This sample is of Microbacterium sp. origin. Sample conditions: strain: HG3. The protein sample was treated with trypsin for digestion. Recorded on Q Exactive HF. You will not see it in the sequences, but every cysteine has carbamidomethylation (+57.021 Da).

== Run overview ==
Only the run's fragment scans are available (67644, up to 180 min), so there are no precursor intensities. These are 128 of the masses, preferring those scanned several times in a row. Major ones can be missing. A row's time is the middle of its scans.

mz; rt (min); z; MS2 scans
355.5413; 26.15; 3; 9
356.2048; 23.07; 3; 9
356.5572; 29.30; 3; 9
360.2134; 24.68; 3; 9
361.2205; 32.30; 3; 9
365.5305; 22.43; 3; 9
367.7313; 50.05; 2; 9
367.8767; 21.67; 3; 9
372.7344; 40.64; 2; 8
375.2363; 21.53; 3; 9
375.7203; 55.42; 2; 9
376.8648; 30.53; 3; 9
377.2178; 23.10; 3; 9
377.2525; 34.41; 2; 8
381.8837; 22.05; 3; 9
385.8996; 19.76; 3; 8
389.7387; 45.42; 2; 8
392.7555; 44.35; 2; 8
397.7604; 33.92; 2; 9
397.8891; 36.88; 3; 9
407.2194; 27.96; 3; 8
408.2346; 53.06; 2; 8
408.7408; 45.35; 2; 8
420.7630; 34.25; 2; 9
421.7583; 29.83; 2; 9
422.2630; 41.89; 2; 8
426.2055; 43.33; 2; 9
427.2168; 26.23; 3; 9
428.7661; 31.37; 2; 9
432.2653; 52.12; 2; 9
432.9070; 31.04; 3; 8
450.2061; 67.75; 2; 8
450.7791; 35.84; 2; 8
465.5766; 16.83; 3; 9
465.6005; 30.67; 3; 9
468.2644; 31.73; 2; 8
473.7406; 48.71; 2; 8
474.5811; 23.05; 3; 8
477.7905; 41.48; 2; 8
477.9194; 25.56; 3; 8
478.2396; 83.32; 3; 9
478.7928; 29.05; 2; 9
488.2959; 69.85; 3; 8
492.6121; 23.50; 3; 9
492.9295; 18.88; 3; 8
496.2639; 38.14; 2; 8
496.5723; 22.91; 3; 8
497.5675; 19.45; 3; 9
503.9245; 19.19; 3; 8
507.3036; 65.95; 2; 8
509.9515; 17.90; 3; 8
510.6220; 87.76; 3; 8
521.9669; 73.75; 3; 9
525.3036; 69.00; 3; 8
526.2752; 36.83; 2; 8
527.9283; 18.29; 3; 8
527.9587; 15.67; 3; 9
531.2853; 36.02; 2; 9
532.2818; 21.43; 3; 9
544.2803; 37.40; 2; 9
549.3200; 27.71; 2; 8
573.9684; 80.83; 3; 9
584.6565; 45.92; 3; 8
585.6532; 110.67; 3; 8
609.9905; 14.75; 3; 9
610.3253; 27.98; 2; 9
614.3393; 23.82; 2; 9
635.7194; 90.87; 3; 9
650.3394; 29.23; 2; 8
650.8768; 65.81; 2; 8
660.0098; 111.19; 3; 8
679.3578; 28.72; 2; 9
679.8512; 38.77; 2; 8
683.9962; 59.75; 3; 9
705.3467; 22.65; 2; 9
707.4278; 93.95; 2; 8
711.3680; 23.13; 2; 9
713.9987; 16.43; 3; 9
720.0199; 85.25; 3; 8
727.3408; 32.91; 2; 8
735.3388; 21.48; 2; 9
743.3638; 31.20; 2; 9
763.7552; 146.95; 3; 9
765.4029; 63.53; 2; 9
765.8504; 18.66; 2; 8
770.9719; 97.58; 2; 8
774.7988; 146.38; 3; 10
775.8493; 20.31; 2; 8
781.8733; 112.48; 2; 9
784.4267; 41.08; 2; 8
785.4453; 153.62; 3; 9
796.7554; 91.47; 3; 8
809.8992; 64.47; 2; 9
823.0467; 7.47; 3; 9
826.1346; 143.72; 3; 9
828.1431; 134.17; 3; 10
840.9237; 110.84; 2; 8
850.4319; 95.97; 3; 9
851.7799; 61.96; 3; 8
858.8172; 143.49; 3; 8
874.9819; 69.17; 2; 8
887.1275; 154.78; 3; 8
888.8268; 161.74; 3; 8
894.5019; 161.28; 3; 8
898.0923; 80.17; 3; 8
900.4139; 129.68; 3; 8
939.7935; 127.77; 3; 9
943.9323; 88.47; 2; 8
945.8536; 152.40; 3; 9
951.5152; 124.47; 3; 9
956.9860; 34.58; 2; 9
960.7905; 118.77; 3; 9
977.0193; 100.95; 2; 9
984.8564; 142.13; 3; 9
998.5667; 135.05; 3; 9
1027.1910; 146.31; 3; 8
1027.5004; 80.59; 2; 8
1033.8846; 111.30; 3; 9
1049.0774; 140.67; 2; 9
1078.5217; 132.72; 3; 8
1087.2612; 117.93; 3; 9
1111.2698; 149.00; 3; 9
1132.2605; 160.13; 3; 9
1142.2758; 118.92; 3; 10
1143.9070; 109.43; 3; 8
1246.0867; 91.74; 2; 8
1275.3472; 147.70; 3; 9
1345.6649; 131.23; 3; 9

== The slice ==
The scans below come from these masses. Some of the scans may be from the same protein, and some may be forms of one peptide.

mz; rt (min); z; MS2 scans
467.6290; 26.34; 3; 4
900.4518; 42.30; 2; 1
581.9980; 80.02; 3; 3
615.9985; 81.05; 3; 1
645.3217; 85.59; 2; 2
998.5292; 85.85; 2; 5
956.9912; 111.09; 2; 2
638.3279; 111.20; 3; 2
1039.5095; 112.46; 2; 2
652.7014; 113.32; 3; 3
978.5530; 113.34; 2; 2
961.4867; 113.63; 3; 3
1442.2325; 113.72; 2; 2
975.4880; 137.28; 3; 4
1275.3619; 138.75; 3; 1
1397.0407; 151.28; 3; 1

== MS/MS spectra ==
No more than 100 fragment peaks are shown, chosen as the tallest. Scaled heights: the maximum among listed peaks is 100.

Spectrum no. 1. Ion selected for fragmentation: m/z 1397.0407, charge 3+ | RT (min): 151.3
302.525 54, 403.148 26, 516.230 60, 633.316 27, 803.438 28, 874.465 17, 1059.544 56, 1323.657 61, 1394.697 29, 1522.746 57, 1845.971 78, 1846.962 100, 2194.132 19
Best hit: TDDAIIYTYTDEAPALATASFLPIIQAYTGQAGIEVETR (strong, 90%)
Explained peaks:
1846.962: y17+i
1845.971: y17
1323.657: y12
516.230: b5
1522.746: y14
1059.544: y10
1394.697: y13
803.438: y7
633.316: y5
403.148: b4
874.465: y8

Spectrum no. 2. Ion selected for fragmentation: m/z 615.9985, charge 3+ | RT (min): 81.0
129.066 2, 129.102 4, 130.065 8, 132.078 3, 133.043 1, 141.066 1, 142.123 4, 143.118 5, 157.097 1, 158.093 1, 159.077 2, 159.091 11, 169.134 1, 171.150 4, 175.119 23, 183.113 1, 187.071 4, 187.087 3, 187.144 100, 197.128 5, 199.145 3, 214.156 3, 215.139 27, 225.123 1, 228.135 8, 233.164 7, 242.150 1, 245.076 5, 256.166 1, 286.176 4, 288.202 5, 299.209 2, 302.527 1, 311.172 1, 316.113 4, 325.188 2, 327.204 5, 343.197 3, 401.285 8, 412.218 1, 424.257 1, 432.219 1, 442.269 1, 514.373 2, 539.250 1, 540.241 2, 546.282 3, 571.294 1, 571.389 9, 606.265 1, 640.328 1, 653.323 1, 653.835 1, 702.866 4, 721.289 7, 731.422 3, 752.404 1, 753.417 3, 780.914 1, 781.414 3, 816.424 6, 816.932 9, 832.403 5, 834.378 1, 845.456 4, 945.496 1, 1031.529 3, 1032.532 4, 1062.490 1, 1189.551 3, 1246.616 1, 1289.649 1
Best hit: TLAGVVVDELGGFRQER (very strong, 99%)
Explained peaks:
187.144: a2
215.139: b2
175.119: y1
816.932: y15^2+i
228.135: internal AGV
816.424: y15^2
245.076: internal DE
197.128: b2-H2O
327.204: internal AGVV
832.403: y7-NH3
171.150: internal VV-CO
286.176: b3
129.102: internal GV-CO
702.866: y12^2
546.282: y9^2
1189.551: y10-NH3
199.145: internal VV
343.197: b4
781.414: y14^2+i
325.188: b4-H2O
129.066: internal AG
256.166: internal GVV
780.914: y14^2
424.257: b5-H2O
945.496: y8-NH3
653.323: y11^2
158.093: y1-NH3
752.404: y13^2
157.097: internal GV
432.219: y3
571.294: y4-NH3
442.269: b5
Further peaks fit a co-eluting peptide: QLDEAWAGENCGLLLR, charge 3, m/z 615.64; its peaks: b2 242.150, y2 288.202, y3 401.285, y4 514.373, y5 571.389, y6 731.422, y9 1031.529

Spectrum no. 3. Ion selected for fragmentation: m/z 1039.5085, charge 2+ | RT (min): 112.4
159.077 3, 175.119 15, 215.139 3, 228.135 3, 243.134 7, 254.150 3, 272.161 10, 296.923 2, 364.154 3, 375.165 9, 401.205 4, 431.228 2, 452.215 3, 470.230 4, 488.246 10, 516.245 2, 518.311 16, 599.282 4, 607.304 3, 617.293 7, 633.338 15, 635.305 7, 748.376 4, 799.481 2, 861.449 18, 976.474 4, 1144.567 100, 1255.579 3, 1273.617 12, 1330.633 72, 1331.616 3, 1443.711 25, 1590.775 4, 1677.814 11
Best hit: SAIESFLGEPADLDDLMVR (very strong, 99%)
Explained peaks:
1144.567: y10
1330.633: b13
1443.711: y13
861.449: y7
518.311: y4
175.119: y1
633.338: y5
1273.617: y11
1677.814: y15
272.161: b3
617.293: b6-H2O
243.134: internal IE
635.305: b6
1590.775: y14
976.474: y8
748.376: b7
470.230: b5-H2O
401.205: b4
159.077: b2
254.150: b3-H2O
1255.579: y11-H2O
215.139: internal IE-CO
607.304: a6

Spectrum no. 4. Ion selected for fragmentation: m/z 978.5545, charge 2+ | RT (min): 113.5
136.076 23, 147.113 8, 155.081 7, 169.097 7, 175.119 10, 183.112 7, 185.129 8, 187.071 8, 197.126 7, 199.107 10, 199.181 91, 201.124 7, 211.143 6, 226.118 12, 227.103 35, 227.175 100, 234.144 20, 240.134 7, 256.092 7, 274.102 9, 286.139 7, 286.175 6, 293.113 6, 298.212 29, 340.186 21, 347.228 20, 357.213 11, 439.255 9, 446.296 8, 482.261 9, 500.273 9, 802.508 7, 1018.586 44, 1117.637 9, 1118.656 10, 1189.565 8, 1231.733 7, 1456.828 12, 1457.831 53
Best hit: LLASDPELVSEATALVLSK (strong, 90%)
Explained peaks:
227.175: b2
199.181: a2
1018.586: y10
227.103: internal PE
298.212: b3
340.186: internal PEL
234.144: y2
347.228: y3
1456.828: y14
357.213: internal ATAL
199.107: internal PE-CO
439.255: internal PELV
482.261: b5-H2O
500.273: b5
1117.637: y11
274.102: internal ASD
147.113: y1
446.296: y4
185.129: internal LA
802.508: y8
201.124: internal LS
256.092: internal ASD-H2O
183.112: internal LS-H2O
286.175: internal TAL

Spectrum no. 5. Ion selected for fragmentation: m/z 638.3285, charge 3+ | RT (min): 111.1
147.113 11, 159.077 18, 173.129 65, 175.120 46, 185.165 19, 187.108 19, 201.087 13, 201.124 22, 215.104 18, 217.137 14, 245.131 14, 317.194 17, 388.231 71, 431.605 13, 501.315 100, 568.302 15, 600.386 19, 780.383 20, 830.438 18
Best hit: LDGQWGIVDVDDVIAAAR (strong, 90%)
Explained peaks:
501.315: y5
388.231: y4
175.120: y1
201.124: a2
600.386: y6
187.108: internal VD-CO
830.438: y8
215.104: internal VD
317.194: y3

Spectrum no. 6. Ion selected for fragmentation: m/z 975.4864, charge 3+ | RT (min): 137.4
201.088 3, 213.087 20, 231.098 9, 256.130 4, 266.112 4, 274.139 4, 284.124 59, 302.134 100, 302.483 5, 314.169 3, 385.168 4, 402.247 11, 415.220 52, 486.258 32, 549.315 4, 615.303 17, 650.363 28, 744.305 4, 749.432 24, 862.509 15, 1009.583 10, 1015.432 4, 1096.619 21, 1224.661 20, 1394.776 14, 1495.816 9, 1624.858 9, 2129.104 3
Best hit: [Acetyl]-STAIAEAPADTTEETGIQSFIVTFNIR (very strong, 99%)
Explained peaks:
302.134: b3
284.124: b3-H2O
415.220: b4
486.258: b5
650.363: y5
749.432: y6
1096.619: y9
213.087: b2-H2O
1224.661: y10
615.303: b6
862.509: y7
1394.776: y12
402.247: y3
1009.583: y8
231.098: b2
1495.816: y13
1624.858: y14
549.315: y4
274.139: a3
201.088: internal AE
314.169: internal IAE

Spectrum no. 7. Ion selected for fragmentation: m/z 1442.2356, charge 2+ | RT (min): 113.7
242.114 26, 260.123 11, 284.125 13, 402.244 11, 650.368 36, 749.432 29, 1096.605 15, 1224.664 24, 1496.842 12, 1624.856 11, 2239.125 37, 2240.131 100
Best hit: STAIAEAPADTTEETGIQSFIVTFNIR isolated at M+1 (strong, 90%)
Explained peaks:
2240.131: y20+i
2239.125: y20
650.368: y5
749.432: y6
242.114: b3-H2O
1224.664: y10
1096.605: y9
284.125: internal PAD
1624.856: y14
402.244: y3
260.123: b3

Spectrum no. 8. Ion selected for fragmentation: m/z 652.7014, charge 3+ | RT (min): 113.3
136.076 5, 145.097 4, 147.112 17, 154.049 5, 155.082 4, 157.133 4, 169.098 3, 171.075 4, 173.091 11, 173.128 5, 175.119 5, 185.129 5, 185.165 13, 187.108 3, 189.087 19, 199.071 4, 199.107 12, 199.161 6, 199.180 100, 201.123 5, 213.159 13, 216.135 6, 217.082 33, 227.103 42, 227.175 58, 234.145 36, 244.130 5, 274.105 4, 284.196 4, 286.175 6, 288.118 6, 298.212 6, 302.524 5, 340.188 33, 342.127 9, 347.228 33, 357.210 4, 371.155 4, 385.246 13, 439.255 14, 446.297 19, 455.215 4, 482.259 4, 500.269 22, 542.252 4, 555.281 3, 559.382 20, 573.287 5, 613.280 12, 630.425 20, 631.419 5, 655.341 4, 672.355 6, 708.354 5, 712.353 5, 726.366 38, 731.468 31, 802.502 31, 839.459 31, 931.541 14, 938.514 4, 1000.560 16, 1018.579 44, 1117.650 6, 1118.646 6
Same neutral mass as scan 4, at another charge and at about the same time. Shared peaks include that scan's b5, y1, y2, y3, y4, y8, y10 and y11.
Best hit: LLASDPELVSEATALVLSK (very strong, 99%)
Explained peaks:
199.180: a2
227.175: b2
1018.579: y10
227.103: internal PE
726.366: b7
234.145: y2
217.082: internal SE
347.228: y3
340.188: internal PEL
802.502: y8
731.468: y7
839.459: b8
500.269: b5
559.382: y5
630.425: y6
189.087: internal SE-CO
446.297: y4
147.112: y1
1000.560: y10-H2O
931.541: y9
439.255: internal PELV
213.159: internal LV
385.246: b4
185.165: internal LV-CO
199.107: internal PE-CO
173.091: internal AT
342.127: internal DPE
286.175: internal TAL
1118.646: y11+i
216.135: y2-H2O
288.118: internal SEA
1117.650: y11
298.212: b3
185.129: internal LA
173.128: internal LS-CO
201.123: internal LS
708.354: b7-H2O
244.130: internal ATA
455.215: internal DPEL
274.105: internal ASD
371.155: internal ASDP
284.196: internal ALV
199.071: internal SE-H2O
482.259: b5-H2O
157.133: internal LA-CO
155.082: internal AT-H2O
145.097: internal AT-CO
938.514: b9
187.108: internal VS
169.098: internal VS-H2O

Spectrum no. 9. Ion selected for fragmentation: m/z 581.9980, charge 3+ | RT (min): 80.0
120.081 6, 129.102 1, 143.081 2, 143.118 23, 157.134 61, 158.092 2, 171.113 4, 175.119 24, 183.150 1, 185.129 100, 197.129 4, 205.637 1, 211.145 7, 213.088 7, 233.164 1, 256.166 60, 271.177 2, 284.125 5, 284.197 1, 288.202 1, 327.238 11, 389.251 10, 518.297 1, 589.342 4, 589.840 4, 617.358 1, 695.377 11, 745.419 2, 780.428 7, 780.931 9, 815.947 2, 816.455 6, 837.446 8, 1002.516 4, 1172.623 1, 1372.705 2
Best hit: LAAVPDALRGYVETLR (very strong, 99%)
Explained peaks:
185.129: b2
157.134: a2
256.166: b3
175.119: y1
143.118: internal AV-CO
695.377: y12^2
389.251: y3
837.446: y7
780.428: y6
213.088: internal PD
284.125: internal PDA
589.840: y10^2+i
197.129: internal VP
171.113: internal AV
589.342: y10^2
158.092: y1-NH3
1372.705: y12-NH3
143.081: internal AA
815.947: y15^2
271.177: y2-NH3
288.202: y2
617.358: y5
518.297: y4

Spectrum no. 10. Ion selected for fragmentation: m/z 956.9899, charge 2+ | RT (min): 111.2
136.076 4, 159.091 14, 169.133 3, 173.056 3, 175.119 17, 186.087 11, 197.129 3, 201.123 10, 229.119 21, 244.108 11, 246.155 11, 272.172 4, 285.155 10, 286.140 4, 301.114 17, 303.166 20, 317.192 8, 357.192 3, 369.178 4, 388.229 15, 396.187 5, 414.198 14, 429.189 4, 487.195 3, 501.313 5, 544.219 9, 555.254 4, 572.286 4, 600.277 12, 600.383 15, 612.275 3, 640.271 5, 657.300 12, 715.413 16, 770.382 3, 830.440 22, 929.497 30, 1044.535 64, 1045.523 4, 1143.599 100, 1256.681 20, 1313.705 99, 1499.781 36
Same neutral mass as scan 5, at another charge and at about the same time. Recurring here: scan 5's y1, y3, y4, y5, y6 and y8.
Best hit: LDGQWGIVDVDDVIAAAR (very strong, 99%)
Explained peaks:
1143.599: y11
1313.705: y13
1044.535: y10
1499.781: y14
929.497: y9
830.440: y8
229.119: b2
1256.681: y12
301.114: internal DGQ
175.119: y1
715.413: y7
600.383: y6
388.229: y4
414.198: b4
159.091: imm W
657.300: b6
600.277: b5
244.108: internal WG
186.087: internal GQ
246.155: y2
201.123: a2
317.192: y3
640.271: b6-NH3
501.313: y5
396.187: b4-H2O
429.189: internal GQWG
572.286: a5
286.140: b3
770.382: b7
357.192: internal WGI
173.056: internal DG
487.195: internal DGQW

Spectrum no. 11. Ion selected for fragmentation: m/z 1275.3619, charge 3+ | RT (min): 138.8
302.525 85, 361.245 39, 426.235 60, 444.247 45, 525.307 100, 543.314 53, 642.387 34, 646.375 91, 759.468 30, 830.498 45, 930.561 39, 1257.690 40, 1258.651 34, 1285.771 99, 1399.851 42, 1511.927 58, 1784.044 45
Best hit: TLASAVVDSKGEVLAEAGEDVGDVLIDKLVALGVETIK (strong, 90%)
Explained peaks:
525.307: b6-H2O
1285.771: y12
646.375: y6
426.235: b5-H2O
1511.927: y14
543.314: b6
444.247: b5
830.498: y8
1257.690: b13
361.245: y3
642.387: b7
759.468: y7

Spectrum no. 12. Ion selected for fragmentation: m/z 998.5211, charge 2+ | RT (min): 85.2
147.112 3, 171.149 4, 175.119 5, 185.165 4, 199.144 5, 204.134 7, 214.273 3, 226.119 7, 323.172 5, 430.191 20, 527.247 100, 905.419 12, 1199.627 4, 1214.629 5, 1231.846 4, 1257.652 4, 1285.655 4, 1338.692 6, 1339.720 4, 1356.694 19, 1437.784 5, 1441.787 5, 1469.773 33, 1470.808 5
Best hit: VGVYSFDHPIVAALPPQGE (strong, 90%)
Explained peaks:
527.247: y5
1469.773: b14
430.191: y4
1356.694: b13
905.419: b8
226.119: internal PQ
1338.692: b13-H2O
1214.629: b11
323.172: internal PPQ
1441.787: a14
1285.655: b12

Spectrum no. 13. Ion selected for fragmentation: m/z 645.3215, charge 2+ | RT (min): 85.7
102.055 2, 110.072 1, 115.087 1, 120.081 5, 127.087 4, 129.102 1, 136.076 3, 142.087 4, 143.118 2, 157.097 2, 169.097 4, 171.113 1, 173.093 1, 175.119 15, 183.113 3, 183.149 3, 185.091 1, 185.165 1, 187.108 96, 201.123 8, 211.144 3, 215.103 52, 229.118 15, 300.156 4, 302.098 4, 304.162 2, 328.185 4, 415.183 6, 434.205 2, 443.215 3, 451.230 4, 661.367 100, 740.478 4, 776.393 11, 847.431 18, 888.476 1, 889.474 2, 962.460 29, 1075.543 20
Best hit: DVLDADPLFER (very strong, 99%)
Explained peaks:
661.367: y5
187.108: a2
215.103: b2
962.460: y8
1075.543: y9
847.431: y7
229.118: internal LD
175.119: y1
776.393: y6
201.123: internal LD-CO
415.183: internal LDAD
120.081: imm F
328.185: b3
451.230: y3
300.156: internal LDA
302.098: internal DAD
183.149: internal PL-CO
211.144: internal PL
443.215: b4
102.055: imm E
304.162: y2
434.205: y3-NH3

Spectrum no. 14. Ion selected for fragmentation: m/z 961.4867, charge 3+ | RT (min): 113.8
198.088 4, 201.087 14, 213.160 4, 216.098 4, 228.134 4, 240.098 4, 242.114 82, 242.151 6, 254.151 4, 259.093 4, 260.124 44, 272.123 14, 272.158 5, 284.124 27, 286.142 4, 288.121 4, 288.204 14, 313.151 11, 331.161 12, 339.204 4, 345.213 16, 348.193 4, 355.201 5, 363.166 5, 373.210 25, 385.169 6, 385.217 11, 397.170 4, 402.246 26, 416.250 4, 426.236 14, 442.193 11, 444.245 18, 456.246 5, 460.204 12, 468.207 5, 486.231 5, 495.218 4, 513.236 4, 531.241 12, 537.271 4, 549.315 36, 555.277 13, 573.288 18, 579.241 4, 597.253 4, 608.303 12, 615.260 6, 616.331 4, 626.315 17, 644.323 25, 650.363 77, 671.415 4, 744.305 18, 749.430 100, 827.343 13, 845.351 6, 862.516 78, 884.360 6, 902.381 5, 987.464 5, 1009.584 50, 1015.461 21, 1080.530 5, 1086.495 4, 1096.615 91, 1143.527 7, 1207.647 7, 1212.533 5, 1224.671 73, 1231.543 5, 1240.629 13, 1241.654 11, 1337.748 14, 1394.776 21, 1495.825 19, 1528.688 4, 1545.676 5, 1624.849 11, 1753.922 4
Against scan 6, the neutral mass is about 42.00 Da lighter. Recurring here: scan 6's y5, y6, y7, y8, y9, y10, y12 and y13. Shifted by that mass: that scan's b4 to 373.210.
Best hit: STAIAEAPADTTEETGIQSFIVTFNIR (very strong, 99%)
Explained peaks:
749.430: y6
1096.615: y9
242.114: b3-H2O
862.516: y7
650.363: y5
1224.671: y10
1009.584: y8
260.124: b3
549.315: y4
284.124: internal PAD
402.246: y3
373.210: b4
644.323: b7
1394.776: y12
1495.825: y13
573.288: b6
444.245: b5
626.315: b7-H2O
345.213: a4
1337.748: y11
426.236: b5-H2O
288.204: y2
272.123: internal AEA
201.087: internal AE
555.277: b6-H2O
385.217: y3-NH3
1207.647: y10-NH3
242.151: internal IQ
615.260: internal PADTTE
385.169: internal PADT
363.166: internal QSF
272.158: internal TGI
1545.676: b16
355.201: b4-H2O
254.151: internal TGI-H2O
216.098: internal QS
1753.922: y15
213.160: internal IV
348.193: internal SFI
616.331: a7
198.088: internal QS-H2O
416.250: a5
228.134: internal NI
259.093: internal EE
288.121: internal ADT

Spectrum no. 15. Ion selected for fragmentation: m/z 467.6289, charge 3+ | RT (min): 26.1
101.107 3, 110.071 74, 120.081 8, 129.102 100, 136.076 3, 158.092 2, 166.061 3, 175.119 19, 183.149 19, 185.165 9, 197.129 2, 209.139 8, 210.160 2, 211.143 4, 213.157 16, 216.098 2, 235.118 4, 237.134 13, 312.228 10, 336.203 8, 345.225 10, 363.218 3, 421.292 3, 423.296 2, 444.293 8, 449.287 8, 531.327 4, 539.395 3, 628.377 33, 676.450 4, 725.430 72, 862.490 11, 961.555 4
Best hit: KVLVVHPPTLAAR (very strong, 99%)
Explained peaks:
110.071: imm H
725.430: y7
628.377: y6
175.119: y1
213.157: internal VL
237.134: internal VH
862.490: y8
312.228: internal VLV
185.165: internal VL-CO
449.287: internal LVVH
336.203: internal VVH
209.139: internal VH-CO
211.143: b2-NH3
676.450: b6
961.555: y9
531.327: y5
235.118: internal HP
363.218: y7^2
101.107: a1
539.395: b5
423.296: b4-NH3
158.092: y1-NH3
210.160: b2-H2O

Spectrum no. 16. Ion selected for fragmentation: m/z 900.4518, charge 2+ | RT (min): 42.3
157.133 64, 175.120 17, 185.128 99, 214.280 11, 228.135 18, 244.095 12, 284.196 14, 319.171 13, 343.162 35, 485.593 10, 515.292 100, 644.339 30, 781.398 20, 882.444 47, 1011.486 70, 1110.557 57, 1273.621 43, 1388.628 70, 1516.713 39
Best hit: AIVQDYVETHEPVGSR (very strong, 99%)
Explained peaks:
515.292: y5
185.128: b2
1388.628: y12
1011.486: y9
157.133: a2
1110.557: y10
882.444: y8
1273.621: y11
1516.713: y13
343.162: internal VQD
644.339: y6
781.398: y7
228.135: internal VQ
175.120: y1
284.196: b3
319.171: y3
244.095: internal QD

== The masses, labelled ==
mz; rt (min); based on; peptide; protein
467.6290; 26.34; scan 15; KVLVVHPPTLAAR; -
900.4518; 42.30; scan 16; AIVQDYVETHEPVGSR; hrcA
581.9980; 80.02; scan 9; LAAVPDALRGYVETLR; -
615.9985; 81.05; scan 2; TLAGVVVDELGGFRQER; hrcA
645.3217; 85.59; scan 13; DVLDADPLFER; -
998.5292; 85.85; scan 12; VGVYSFDHPIVAALPPQGE; -
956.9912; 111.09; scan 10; LDGQWGIVDVDDVIAAAR; -
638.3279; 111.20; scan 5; LDGQWGIVDVDDVIAAAR; -
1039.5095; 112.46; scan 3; SAIESFLGEPADLDDLMVR; hrcA
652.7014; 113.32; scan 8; LLASDPELVSEATALVLSK; -
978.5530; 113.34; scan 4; LLASDPELVSEATALVLSK; -
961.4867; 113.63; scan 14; STAIAEAPADTTEETGIQSFIVTFNIR; -
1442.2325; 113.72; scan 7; STAIAEAPADTTEETGIQSFIVTFNIR isolated at M+1; -
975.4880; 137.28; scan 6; [Acetyl]-STAIAEAPADTTEETGIQSFIVTFNIR; -
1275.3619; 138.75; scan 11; TLASAVVDSKGEVLAEAGEDVGDVLIDKLVALGVETIK; -
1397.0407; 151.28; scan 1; TDDAIIYTYTDEAPALATASFLPIIQAYTGQAGIEVETR; -

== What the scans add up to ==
- Scans 2, 3 and 16: 3 peptides of Heat-inducible transcription repressor HrcA (hrcA, A0AAJ5VDX5, Microbacterium maritypicum). These scans cover residues 12-27, 90-108 and 213-229 of its 343 residues.